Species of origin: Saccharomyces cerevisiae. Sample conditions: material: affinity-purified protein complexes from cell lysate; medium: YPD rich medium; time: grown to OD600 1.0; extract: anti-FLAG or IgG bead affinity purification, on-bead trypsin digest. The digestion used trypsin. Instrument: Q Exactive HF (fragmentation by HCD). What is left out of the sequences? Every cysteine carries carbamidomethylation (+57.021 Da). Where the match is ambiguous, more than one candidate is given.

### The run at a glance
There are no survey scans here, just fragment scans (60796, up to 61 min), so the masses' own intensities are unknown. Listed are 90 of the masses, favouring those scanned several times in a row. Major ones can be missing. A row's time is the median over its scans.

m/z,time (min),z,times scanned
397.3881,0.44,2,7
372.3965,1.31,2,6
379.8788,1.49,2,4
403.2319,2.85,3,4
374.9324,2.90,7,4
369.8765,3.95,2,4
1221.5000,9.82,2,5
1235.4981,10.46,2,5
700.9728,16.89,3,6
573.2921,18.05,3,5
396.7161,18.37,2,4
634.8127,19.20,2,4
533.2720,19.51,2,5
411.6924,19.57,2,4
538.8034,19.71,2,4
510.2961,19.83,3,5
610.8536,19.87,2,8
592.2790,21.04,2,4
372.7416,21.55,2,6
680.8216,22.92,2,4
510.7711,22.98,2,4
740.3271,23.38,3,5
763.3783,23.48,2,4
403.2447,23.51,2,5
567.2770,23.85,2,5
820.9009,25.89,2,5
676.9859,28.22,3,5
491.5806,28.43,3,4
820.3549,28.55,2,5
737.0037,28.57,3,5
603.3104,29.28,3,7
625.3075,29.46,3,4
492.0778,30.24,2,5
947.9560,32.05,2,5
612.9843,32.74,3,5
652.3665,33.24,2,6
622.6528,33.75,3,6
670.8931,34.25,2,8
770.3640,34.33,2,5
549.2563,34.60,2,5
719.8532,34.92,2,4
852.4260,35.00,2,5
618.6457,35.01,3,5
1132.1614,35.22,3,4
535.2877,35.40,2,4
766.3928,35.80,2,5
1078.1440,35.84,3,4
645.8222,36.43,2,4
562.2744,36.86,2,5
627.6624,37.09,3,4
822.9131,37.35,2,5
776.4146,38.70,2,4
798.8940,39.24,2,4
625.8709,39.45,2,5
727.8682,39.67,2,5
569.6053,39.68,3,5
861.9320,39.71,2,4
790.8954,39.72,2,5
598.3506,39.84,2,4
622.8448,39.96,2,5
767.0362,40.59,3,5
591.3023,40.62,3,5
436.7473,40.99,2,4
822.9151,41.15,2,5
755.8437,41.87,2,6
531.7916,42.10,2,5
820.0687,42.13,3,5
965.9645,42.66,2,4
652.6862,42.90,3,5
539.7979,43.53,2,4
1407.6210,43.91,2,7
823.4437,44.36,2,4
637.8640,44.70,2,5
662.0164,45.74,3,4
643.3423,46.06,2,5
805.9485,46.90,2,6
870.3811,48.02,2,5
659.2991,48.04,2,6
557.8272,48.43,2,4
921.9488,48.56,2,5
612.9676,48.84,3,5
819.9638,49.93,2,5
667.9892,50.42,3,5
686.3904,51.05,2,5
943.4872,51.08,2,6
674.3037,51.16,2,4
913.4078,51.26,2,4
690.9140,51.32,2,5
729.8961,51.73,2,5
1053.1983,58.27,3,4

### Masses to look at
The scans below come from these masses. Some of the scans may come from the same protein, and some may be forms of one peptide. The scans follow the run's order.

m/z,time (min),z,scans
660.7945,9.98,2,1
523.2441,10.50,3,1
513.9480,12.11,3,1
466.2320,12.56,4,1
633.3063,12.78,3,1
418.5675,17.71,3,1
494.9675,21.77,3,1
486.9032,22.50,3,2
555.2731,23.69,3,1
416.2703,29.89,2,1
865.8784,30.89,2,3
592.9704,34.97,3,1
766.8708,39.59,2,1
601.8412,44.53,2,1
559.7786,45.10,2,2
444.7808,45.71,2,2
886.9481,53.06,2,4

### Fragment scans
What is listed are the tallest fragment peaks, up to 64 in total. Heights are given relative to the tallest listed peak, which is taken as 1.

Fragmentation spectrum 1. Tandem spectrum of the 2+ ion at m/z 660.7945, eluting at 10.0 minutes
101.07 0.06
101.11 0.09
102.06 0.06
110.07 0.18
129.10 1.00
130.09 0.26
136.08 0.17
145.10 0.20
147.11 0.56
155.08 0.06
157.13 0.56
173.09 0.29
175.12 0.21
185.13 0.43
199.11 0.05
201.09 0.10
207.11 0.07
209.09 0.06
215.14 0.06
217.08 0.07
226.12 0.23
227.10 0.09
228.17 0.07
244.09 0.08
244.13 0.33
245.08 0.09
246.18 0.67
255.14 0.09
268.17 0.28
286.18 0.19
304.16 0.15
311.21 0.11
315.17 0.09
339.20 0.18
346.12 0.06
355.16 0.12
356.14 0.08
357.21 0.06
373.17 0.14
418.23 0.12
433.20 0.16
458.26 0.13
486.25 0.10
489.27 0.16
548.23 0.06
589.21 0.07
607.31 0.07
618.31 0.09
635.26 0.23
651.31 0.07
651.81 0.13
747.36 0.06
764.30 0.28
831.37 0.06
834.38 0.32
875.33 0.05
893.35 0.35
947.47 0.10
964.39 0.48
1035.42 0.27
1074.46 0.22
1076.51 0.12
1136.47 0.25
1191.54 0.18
What each peak is: 175.12 y1 +R | 304.16 y2 +E | 433.20 y3 +E | 548.23 y4 +D | 635.26 y5 +S | 764.30 y6 +E | 893.35 y7 +E | 964.39 y8 +A | 1035.42 y9 +A | 1136.47 y10 +T | 185.13 b2 +AL | 286.18 b3 +T | 357.21 b4 +A | 875.33 y7-H2O | 268.17 b3-H2O | 339.20 b4-H2O | 157.13 a2 | 226.12 TAA-H2O internal | 244.13 TAA internal | 346.12 EES internal | 373.17 TAAE internal | 102.06 imm(E)
Match: ALTAAEESDEER, probability 90%
Source protein: Ribosome biogenesis protein ENP2 (ENP2, P48234)

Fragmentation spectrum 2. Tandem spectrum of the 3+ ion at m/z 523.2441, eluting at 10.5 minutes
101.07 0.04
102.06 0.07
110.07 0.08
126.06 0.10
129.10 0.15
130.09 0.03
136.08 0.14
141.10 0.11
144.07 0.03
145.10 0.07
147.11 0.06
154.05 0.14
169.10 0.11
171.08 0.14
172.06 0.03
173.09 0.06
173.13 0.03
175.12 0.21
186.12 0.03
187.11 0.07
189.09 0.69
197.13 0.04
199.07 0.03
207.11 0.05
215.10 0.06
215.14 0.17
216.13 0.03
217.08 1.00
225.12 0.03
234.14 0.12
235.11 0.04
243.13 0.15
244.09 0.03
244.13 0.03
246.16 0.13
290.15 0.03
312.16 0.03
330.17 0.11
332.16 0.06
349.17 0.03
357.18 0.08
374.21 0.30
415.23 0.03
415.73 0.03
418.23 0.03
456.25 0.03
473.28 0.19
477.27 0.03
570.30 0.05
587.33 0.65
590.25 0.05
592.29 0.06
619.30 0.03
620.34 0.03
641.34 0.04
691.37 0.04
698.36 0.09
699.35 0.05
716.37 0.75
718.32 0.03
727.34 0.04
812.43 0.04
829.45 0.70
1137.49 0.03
What each peak is: 147.11 y1 +K | 234.14 y2 +S | 349.17 y3 +D | 477.27 y4 +K | 592.29 y5 +D | 691.37 y6 +V | 1137.49 y10 | 169.10 b2 +PA | 332.16 b3 +Y | 129.10 y1-H2O | 130.09 y1-NH3 | 216.13 y2-H2O | 141.10 a2 | 136.08 imm(Y)
Match: PAYVDDDTVDKDSK, probability 90%
Source protein: Glucose-6-phosphate 1-dehydrogenase (ZWF1, P11412)

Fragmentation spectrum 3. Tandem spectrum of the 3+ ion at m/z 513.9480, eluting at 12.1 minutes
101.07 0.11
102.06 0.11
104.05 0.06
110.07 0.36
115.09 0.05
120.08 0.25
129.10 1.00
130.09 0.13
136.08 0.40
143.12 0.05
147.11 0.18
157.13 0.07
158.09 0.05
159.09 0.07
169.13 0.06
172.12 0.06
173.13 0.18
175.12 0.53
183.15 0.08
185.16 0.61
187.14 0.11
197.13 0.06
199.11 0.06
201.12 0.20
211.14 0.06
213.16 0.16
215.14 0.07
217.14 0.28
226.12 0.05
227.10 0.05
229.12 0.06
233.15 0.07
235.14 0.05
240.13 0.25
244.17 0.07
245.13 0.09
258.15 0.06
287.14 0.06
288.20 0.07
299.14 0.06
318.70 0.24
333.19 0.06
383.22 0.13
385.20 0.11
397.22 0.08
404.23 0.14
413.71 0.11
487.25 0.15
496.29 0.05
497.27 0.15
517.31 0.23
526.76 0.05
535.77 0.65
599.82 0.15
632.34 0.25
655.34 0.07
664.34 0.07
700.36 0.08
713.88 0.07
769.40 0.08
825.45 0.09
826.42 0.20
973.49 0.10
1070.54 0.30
What each peak is: 175.12 y1 +R | 333.19 y3 +SA | 404.23 y4 +A | 517.31 y5 +L | 632.34 y6 +D | 769.40 y7 +H | 385.20 y7^2+ | 826.42 y8 +G | 413.71 y8^2+ | 973.49 y9 +F | 487.25 y9^2+ | 1070.54 y10 +P | 535.77 y10^2+ | 599.82 y11^2+ +K | 664.34 y12^2+ +E | 713.88 y13^2+ +V | 213.16 b2 +IV | 158.09 y1-NH3 | 526.76 y10-H2O^2+ | 655.34 y12-H2O^2+ | 185.16 a2 | 201.12 VE-CO internal | 217.14 PF-CO internal | 229.12 VE internal | 240.13 EK-H2O internal | 245.13 PF internal | 258.15 EK internal | 102.06 imm(E) | 110.07 imm(H) | 120.08 imm(F)
Match: IVEKPFGHDLASAR, probability 99%
Source protein: Glucose-6-phosphate 1-dehydrogenase (ZWF1, P11412)

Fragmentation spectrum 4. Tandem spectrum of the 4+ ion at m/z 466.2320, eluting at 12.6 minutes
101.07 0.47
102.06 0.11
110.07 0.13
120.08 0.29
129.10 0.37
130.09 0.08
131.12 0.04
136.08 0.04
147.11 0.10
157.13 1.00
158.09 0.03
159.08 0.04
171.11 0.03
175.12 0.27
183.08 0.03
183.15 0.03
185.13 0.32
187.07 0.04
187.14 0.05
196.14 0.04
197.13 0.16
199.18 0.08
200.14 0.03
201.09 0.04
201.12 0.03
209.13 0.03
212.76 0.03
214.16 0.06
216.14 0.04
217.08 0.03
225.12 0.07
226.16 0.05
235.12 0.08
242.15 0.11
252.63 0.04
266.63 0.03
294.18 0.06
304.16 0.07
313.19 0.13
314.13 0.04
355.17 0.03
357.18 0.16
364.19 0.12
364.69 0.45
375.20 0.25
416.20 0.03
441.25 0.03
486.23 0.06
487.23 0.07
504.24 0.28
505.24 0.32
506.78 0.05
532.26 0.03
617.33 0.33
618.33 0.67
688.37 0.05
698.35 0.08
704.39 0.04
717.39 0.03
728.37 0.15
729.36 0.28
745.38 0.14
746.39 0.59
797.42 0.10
What each peak is: 147.11 y1 +K | 294.18 y2 +F | 441.25 y3 +F | 698.35 y5 +EQ | 797.42 y6 +V | 506.78 y8^2+ +SK | 226.16 b2 +KP | 129.10 y1-H2O | 130.09 y1-NH3 | 209.13 b2-NH3 | 532.26 b5-NH3 | 266.63 b5-NH3^2+ | 101.07 imm(Q) | 102.06 imm(E) | 110.07 imm(H) | 120.08 imm(F)
Match: KPHGEADDSKVEQFFK, probability 90%
Source protein: Glucose-6-phosphate 1-dehydrogenase (ZWF1, P11412)

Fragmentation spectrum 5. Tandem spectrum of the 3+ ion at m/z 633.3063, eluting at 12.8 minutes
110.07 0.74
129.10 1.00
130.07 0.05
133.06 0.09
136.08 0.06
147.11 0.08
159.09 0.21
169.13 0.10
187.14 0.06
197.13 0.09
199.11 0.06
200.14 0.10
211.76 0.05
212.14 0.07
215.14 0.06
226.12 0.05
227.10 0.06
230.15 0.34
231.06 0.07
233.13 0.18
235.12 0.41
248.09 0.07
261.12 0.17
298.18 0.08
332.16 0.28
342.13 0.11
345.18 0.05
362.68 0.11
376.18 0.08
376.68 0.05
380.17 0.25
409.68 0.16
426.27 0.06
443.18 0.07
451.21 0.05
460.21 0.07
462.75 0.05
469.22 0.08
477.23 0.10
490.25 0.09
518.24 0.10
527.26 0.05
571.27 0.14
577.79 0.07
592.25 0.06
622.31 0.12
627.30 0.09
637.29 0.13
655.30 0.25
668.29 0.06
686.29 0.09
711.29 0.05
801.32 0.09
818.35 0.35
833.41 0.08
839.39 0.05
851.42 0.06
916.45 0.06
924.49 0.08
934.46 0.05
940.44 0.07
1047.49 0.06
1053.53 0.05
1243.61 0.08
What each peak is: 133.06 y1 +N | 248.09 y2 +D | 376.18 y3 +K | 477.23 y4 +T | 592.25 y5 +D | 818.35 y7 +PE | 409.68 y7^2+ | 1047.49 y9 +TK | 1243.61 y11 +PV | 622.31 y11^2+ | 235.12 b2 +HP | 469.22 b4 +YA | 655.30 b5 +W | 376.68 b6^2+ +P | 851.42 b7 +V | 231.06 y2-NH3 | 460.21 y4-NH3 | 801.32 y7-NH3 | 380.17 b3-H2O | 451.21 b4-H2O | 637.29 b5-H2O | 833.41 b7-H2O | 934.46 b8-H2O | 627.30 prec-H2O^3+ | 169.13 PV-CO internal | 197.13 PV internal | 199.11 PE-CO internal | 212.14 TK-H2O internal | 227.10 PE internal | 230.15 TK internal | 233.13 PY-CO internal | 261.12 PY internal | 298.18 PVT internal | 332.16 PYA internal | 342.13 PED internal | 345.18 DTK internal | 426.27 PVTK internal | 443.18 PEDT internal | 518.24 PYAW internal | 571.27 PEDTK internal | 686.29 PEDTKD internal | 110.07 imm(H) | 136.08 imm(Y) | 159.09 imm(W)
Match: HPYAWPVTKPEDTKDN, probability 99%
Source protein: Glucose-6-phosphate 1-dehydrogenase (ZWF1, P11412)

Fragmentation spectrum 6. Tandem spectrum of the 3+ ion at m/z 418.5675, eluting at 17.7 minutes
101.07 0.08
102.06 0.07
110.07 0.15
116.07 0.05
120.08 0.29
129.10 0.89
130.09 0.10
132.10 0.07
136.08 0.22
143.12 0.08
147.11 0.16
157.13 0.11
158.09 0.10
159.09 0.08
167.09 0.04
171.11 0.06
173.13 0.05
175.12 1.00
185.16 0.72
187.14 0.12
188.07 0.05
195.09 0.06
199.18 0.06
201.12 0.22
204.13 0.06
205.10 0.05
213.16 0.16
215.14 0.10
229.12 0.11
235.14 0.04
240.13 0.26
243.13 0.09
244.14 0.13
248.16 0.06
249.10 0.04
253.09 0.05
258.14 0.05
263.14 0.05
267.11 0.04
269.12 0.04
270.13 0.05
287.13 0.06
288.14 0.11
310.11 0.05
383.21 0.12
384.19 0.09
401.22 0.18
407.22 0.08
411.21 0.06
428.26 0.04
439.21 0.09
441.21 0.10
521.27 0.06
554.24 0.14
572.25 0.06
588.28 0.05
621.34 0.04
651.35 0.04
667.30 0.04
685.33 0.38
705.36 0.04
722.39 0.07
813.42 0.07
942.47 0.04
What each peak is: 132.10 y1 +L | 384.19 y3 +HD | 441.21 y4 +G | 588.28 y5 +F | 685.33 y6 +P | 813.42 y7 +K | 407.22 y7^2+ | 942.47 y8 +E | 521.27 y9^2+ +V | 213.16 b2 +VI | 229.12 y2-H2O | 185.16 a2 | 310.11 GHD internal | 439.21 PFGH internal | 554.24 PFGHD internal | 102.06 imm(E) | 110.07 imm(H) | 120.08 imm(F)
Match: VIVEKPFGHDL, probability 99%
Source protein: Glucose-6-phosphate 1-dehydrogenase (ZWF1, P11412)

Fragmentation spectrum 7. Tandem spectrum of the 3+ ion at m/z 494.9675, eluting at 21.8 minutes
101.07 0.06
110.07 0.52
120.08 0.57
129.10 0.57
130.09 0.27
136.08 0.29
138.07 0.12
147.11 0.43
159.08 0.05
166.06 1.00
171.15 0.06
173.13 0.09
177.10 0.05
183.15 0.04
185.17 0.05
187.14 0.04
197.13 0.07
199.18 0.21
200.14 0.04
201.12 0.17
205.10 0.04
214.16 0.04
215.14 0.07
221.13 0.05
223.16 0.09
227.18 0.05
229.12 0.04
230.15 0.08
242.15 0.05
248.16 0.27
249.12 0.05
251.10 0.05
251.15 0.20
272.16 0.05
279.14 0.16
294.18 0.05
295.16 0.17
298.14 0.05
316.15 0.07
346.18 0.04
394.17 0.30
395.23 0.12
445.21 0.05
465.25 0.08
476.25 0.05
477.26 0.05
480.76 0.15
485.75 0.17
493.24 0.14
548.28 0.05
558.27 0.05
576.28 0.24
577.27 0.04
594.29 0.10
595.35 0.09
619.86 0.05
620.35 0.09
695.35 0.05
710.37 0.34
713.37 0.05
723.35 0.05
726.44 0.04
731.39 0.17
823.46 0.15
What each peak is: 147.11 y1 +K | 731.39 y7 | 227.18 b2 +LI | 129.10 y1-H2O | 130.09 y1-NH3 | 200.14 y2-H2O | 201.12 y2-NH3 | 619.86 y12-H2O^2+ | 620.35 y12-NH3^2+ | 199.18 a2 | 101.07 imm(Q)
Match: LIQLGVKPLESSAK, probability 60%
Source protein: Signal recognition particle subunit SRP72 (SRP72, P38688), if the peptide is right

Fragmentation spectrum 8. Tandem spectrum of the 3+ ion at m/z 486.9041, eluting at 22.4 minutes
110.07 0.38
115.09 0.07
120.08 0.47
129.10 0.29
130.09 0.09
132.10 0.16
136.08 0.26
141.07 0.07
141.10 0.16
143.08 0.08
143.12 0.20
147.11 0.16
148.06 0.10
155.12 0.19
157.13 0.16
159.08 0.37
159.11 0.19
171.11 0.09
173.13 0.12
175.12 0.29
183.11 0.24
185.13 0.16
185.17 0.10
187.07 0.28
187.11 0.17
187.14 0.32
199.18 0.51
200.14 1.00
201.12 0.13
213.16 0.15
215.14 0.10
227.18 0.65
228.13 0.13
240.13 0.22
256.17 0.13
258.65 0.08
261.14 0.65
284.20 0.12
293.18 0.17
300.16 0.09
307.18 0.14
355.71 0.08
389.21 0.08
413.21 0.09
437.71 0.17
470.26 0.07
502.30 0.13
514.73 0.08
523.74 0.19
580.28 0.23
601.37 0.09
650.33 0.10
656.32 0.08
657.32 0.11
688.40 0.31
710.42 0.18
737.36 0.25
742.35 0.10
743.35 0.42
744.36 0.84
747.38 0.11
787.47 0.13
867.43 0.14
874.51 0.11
What each peak is: 389.21 y3 +VRD | 650.33 y5 +NF | 737.36 y6 +S | 437.71 y7^2+ +H | 523.74 y9^2+ +GD | 580.28 y10^2+ +L | 187.07 b2 +DA | 300.16 b3 +L | 470.26 b5 +LG | 514.73 y9-H2O^2+ | 159.08 a2 | 284.20 LLG internal | 110.07 imm(H) | 120.08 imm(F)
Match: DALLGDHSNFVRD, probability 95%
Source protein: Glucose-6-phosphate 1-dehydrogenase (ZWF1, P11412)

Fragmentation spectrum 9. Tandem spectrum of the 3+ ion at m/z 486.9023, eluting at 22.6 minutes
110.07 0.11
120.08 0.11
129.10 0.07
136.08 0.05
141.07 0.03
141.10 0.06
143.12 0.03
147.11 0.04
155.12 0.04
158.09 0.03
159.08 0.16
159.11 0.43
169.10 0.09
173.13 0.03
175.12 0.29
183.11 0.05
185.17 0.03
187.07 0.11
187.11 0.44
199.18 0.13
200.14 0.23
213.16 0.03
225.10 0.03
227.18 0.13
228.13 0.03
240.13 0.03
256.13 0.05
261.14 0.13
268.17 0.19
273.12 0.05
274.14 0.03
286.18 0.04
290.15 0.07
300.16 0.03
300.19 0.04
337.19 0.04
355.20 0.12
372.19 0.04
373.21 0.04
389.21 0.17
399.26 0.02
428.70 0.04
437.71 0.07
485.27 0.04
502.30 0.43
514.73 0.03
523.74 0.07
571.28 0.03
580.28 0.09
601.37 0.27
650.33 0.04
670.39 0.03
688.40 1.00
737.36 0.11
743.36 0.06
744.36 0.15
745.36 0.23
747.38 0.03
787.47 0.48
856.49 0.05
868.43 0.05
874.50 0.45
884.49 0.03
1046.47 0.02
The same precursor as scan 8 and at about the same time. Recurring here: scan 8's b2, b3, y3, y5, y6, y7^2+, y9^2+ and y10^2+.
What each peak is: 290.15 y2 +RD | 389.21 y3 +V | 650.33 y5 +NF | 737.36 y6 +S | 437.71 y7^2+ +H | 1046.47 y9 +GD | 523.74 y9^2+ | 580.28 y10^2+ +L | 187.07 b2 +DA | 300.16 b3 +L | 273.12 y2-NH3 | 372.19 y3-NH3 | 514.73 y9-H2O^2+ | 571.28 y10-H2O^2+ | 159.08 a2 | 110.07 imm(H) | 120.08 imm(F)
Match: DALLGDHSNFVRD, probability 99%
Source protein: Glucose-6-phosphate 1-dehydrogenase (ZWF1, P11412)

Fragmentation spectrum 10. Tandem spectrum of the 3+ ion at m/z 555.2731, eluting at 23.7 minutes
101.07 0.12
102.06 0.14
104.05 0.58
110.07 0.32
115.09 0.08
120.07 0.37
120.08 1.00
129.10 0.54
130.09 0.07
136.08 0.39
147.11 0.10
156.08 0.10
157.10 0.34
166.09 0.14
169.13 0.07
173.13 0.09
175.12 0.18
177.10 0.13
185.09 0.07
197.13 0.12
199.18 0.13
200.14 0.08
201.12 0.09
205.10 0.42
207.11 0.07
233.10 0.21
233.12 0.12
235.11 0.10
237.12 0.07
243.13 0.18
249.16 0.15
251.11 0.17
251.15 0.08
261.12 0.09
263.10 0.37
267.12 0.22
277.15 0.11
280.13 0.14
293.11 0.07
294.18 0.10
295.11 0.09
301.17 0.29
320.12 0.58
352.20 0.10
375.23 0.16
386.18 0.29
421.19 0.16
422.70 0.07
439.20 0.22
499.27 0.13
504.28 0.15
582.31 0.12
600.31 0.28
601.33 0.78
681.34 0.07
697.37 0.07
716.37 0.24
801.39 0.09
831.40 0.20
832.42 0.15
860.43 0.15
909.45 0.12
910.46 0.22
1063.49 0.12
What each peak is: 175.12 y1 +R | 375.23 y3 +SI | 504.28 y4 +E | 601.33 y5 +P | 301.17 y5^2+ | 233.10 b2 +TM | 801.39 b7 | 1063.49 b9 +FD | 205.10 a2 | 102.06 imm(E) | 104.05 imm(M) | 120.08 imm(F)
Match: TMERPVSFDPESIR, probability 99%
Source protein: Glucose-6-phosphate 1-dehydrogenase (ZWF1, P11412)

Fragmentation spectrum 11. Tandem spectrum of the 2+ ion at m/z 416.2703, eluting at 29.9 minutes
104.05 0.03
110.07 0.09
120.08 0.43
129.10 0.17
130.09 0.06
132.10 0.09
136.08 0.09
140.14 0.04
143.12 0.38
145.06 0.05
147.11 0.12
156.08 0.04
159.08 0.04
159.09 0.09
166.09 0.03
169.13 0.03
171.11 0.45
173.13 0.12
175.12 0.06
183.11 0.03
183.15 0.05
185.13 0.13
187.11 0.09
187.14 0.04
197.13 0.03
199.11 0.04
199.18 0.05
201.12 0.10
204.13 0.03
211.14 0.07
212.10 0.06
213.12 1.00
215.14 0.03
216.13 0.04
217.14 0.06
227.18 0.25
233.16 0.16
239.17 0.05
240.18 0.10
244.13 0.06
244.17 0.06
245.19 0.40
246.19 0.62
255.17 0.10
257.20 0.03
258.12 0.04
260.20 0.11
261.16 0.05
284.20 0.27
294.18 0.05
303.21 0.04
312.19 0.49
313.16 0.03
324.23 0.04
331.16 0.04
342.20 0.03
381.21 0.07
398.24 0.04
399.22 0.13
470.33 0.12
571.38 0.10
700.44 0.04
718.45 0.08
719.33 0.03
What each peak is: 147.11 y1 +K | 260.20 y2 +L | 470.33 y4 +PL | 571.38 y5 +T | 718.45 y6 +F | 261.16 b2 +IF | 129.10 y1-H2O | 130.09 y1-NH3 | 700.44 y6-H2O | 233.16 a2 | 120.08 imm(F)
Match: IFTPLLK, probability 95%
Source protein: Glucose-6-phosphate 1-dehydrogenase (ZWF1, P11412) (or a close relative)

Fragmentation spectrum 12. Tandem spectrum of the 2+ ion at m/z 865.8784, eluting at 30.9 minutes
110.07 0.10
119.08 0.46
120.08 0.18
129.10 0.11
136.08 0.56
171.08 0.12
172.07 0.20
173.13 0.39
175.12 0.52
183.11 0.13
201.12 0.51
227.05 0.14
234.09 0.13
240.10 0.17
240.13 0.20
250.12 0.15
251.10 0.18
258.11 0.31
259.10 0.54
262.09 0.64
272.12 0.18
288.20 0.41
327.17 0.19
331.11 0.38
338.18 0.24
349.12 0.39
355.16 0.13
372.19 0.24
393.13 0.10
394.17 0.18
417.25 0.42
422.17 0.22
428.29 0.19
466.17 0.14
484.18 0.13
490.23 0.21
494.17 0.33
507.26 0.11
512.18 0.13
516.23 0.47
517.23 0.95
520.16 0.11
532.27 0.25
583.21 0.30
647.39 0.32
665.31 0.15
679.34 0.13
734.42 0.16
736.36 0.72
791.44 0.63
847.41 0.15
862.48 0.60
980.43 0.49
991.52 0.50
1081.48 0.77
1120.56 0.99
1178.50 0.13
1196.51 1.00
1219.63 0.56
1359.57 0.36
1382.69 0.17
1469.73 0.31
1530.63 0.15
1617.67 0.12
What each peak is: 175.12 y1 +R | 288.20 y2 +L | 417.25 y3 +E | 532.27 y4 +D | 679.34 y5 +F | 736.36 y6 +G | 980.43 y8 +DE | 1081.48 y9 +T | 1196.51 y10 +D | 1359.57 y11 +Y | 1530.63 y13 +GN | 1617.67 y14 +S | 201.12 b2 +IS | 372.19 b4 +GN | 1178.50 y10-H2O | 183.11 b2-H2O | 240.13 b3-H2O | 355.16 b4-NH3 | 173.13 a2 | 172.07 GN internal | 259.10 SGN internal | 422.17 SGNY internal | 120.08 imm(F) | 136.08 imm(Y)
Match: ISGNYDTDEGFDELR, probability 99%
Source protein: Glucose-6-phosphate 1-dehydrogenase (ZWF1, P11412)

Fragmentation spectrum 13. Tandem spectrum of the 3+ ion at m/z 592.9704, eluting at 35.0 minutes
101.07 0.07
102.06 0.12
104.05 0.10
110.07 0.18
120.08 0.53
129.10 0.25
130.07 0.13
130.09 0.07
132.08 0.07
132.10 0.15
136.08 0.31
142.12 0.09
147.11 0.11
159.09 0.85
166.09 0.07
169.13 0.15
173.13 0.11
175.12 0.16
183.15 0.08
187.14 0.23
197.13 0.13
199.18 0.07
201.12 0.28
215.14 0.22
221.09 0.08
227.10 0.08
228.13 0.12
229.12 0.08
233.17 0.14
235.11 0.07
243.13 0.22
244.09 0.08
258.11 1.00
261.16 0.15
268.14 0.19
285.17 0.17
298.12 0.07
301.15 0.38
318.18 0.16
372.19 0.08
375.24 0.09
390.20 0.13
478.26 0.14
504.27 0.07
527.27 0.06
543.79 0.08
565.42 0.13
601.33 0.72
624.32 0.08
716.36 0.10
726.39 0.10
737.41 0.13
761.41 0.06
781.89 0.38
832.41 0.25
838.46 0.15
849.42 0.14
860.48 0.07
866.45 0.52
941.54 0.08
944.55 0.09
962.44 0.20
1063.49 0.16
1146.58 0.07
Compared with scan 10, this peptide measures about 113.09 Da heavier. The peaks in common include that scan's y1, y3, y4 and y5.
What each peak is: 175.12 y1 +R | 375.24 y3 +SI | 504.27 y4 +E | 601.33 y5 +P | 716.36 y6 +D | 1146.58 y10 | 781.89 y13^2+ +MER | 832.41 y14^2+ +T | 215.14 b2 +LT | 197.13 b2-H2O | 187.14 a2 | 318.18 a3 | 102.06 imm(E) | 104.05 imm(M) | 120.08 imm(F)
Match: LTMERPVSFDPESIR, probability 99%
Source protein: Glucose-6-phosphate 1-dehydrogenase (ZWF1, P11412)

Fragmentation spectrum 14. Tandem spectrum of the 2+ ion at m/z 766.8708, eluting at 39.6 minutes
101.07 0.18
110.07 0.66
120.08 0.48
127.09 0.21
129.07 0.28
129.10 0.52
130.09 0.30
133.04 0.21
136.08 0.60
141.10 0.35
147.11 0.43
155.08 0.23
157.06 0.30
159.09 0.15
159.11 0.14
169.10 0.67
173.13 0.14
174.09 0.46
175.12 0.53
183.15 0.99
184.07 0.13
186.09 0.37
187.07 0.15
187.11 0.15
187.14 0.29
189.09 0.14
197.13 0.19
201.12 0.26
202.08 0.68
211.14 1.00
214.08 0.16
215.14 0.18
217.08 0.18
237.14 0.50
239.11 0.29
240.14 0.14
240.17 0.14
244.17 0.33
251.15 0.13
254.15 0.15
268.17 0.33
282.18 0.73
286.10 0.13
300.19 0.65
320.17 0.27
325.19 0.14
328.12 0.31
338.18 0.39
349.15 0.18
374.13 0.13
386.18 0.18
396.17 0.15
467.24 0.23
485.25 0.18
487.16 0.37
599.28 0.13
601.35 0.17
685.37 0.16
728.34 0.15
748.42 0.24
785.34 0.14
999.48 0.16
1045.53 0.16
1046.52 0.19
What each peak is: nothing assigned
Match: none found

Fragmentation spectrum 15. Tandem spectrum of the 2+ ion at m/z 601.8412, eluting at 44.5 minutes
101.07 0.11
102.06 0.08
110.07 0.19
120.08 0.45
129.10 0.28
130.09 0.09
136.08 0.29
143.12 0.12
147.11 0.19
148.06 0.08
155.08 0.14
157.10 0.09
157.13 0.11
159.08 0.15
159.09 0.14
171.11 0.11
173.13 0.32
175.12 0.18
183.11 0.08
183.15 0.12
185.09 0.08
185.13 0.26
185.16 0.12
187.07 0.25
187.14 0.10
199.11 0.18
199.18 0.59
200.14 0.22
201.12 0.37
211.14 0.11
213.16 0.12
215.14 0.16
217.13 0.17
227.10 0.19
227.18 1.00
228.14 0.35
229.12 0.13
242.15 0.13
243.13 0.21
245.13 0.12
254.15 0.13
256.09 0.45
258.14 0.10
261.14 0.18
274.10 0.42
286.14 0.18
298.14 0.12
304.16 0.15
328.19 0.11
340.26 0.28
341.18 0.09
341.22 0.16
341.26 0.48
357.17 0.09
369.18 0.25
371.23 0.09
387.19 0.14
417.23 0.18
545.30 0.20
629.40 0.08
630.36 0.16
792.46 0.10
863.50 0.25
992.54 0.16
What each peak is: 175.12 y1 +R | 629.40 y5 | 792.46 y6 +Y | 863.50 y7 +A | 992.54 y8 +E | 545.30 y9^2+ +P | 211.14 b2 +IP | 183.15 a2 | 102.06 imm(E) | 136.08 imm(Y)
Match: IPEAYEVLIR, probability 90%
Source protein: Glucose-6-phosphate 1-dehydrogenase (ZWF1, P11412)

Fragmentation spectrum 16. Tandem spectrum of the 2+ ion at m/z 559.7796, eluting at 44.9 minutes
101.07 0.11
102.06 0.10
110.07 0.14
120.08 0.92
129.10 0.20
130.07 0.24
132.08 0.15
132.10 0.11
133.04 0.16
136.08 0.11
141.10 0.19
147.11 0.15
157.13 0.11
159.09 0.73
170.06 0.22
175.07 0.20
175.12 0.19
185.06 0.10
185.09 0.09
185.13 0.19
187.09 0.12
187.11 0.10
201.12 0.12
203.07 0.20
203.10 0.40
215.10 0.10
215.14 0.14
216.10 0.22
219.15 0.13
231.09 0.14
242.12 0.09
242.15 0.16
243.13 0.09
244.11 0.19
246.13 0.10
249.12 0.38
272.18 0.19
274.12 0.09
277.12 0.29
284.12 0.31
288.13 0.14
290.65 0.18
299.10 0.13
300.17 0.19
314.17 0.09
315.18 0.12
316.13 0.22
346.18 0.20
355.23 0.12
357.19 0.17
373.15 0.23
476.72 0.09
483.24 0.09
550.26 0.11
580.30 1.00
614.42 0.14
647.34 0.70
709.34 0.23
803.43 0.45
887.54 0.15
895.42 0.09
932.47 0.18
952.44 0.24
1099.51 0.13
What each peak is: 175.12 y1 +R | 647.34 y5 | 803.43 y7 +GV | 932.47 y8 +E | 316.13 b2 +WE | 373.15 b3 +G | 288.13 a2 | 102.06 imm(E) | 159.09 imm(W)
Match: WEGVPIMMR, probability 99%
Source protein: Glucose-6-phosphate 1-dehydrogenase (ZWF1, P11412)
Probably co-isolated: DSVFEFGWEPHGNR, 3+, precursor 559.59. Ions: 203.07 b2 | 346.18 y3 | 483.24 y4 | 580.30 y5 | 709.34 y6 | 895.42 y7 | 952.44 y8 | 1099.51 y9

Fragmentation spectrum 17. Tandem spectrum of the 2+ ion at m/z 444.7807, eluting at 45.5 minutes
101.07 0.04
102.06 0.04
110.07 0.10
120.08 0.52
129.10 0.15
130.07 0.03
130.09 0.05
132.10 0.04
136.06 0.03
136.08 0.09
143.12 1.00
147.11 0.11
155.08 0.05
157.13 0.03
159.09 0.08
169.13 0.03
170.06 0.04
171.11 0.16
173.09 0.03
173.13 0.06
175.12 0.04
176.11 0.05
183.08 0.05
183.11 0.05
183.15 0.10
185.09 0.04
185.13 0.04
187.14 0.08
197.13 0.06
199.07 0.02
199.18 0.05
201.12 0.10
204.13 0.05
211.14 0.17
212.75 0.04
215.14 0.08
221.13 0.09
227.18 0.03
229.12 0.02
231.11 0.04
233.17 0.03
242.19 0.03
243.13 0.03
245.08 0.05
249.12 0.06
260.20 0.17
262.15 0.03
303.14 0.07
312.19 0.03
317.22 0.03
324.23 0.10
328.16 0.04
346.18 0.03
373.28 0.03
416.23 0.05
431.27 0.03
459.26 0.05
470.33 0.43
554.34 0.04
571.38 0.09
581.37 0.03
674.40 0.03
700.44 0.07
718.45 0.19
Relative to scan 11, this peptide measures about 57.02 Da heavier. The peaks in common include that scan's y1, y2, y4, y5 and y6.
What each peak is: 147.11 y1 +K | 260.20 y2 +L | 373.28 y3 +L | 470.33 y4 +P | 571.38 y5 +T | 718.45 y6 +F | 171.11 b2 +GI | 129.10 y1-H2O | 130.09 y1-NH3 | 242.19 y2-H2O | 700.44 y6-H2O | 143.12 a2 | 183.15 PL-CO internal | 199.18 LL-CO internal | 211.14 PL internal | 221.13 FT-CO internal | 227.18 LL internal | 231.11 FT-H2O internal | 249.12 FT internal | 312.19 TPL internal | 324.23 PLL internal | 328.16 FTP-H2O internal | 346.18 FTP internal | 459.26 IFTP internal | 120.08 imm(F)
Match: GIFTPLLK, probability 99%
Source protein: Glucose-6-phosphate 1-dehydrogenase (ZWF1, P11412)

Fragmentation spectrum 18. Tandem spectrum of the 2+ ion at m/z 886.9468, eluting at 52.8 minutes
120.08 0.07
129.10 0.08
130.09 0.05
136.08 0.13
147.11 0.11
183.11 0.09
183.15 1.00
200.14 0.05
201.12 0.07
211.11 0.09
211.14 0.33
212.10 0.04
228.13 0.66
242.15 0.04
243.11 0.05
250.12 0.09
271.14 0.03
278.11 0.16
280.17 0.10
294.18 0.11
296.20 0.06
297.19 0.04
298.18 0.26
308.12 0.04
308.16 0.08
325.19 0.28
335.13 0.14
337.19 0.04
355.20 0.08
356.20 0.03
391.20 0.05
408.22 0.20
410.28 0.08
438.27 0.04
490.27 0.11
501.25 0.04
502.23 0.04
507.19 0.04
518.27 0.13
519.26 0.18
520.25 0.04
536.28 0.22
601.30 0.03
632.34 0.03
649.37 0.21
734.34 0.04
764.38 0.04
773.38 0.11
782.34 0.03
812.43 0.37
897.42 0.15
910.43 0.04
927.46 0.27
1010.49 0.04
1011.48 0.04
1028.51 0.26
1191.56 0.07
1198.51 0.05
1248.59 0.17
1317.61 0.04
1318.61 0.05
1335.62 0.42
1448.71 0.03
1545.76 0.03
What each peak is: nothing assigned
Match: no confident match

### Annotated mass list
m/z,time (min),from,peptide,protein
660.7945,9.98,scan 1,ALTAAEESDEER,ENP2
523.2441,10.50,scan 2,PAYVDDDTVDKDSK,ZWF1
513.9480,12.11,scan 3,IVEKPFGHDLASAR,ZWF1
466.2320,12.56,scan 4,KPHGEADDSKVEQFFK,ZWF1
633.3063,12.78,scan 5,HPYAWPVTKPEDTKDN,ZWF1
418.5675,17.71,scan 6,VIVEKPFGHDL,ZWF1
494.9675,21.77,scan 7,LIQLGVKPLESSAK (uncertain),"SRP72, if the peptide is right"
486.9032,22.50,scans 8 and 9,DALLGDHSNFVRD,ZWF1
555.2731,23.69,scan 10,TMERPVSFDPESIR,ZWF1
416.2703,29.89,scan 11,IFTPLLK,ZWF1 (or a close relative)
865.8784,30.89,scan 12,ISGNYDTDEGFDELR,ZWF1
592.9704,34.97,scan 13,LTMERPVSFDPESIR,ZWF1
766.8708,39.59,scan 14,unassigned,-
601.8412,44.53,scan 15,IPEAYEVLIR,ZWF1
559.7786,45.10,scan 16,WEGVPIMMR,ZWF1
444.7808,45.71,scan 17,GIFTPLLK,ZWF1
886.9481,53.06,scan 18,unassigned,-

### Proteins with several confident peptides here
- Scans 2, 3, 4, 5, 6, 8, 9, 10, 11, 12, 13, 15, 16 and 17: 13 peptides of Glucose-6-phosphate 1-dehydrogenase (ZWF1, P11412). These scans cover residues 71-86, 91-105, 153-167, 257-271, 303-316, 332-340, 415-437, 445-452 and 490-505 of its 505 residues. 1 of the peptides could also come from a close relative.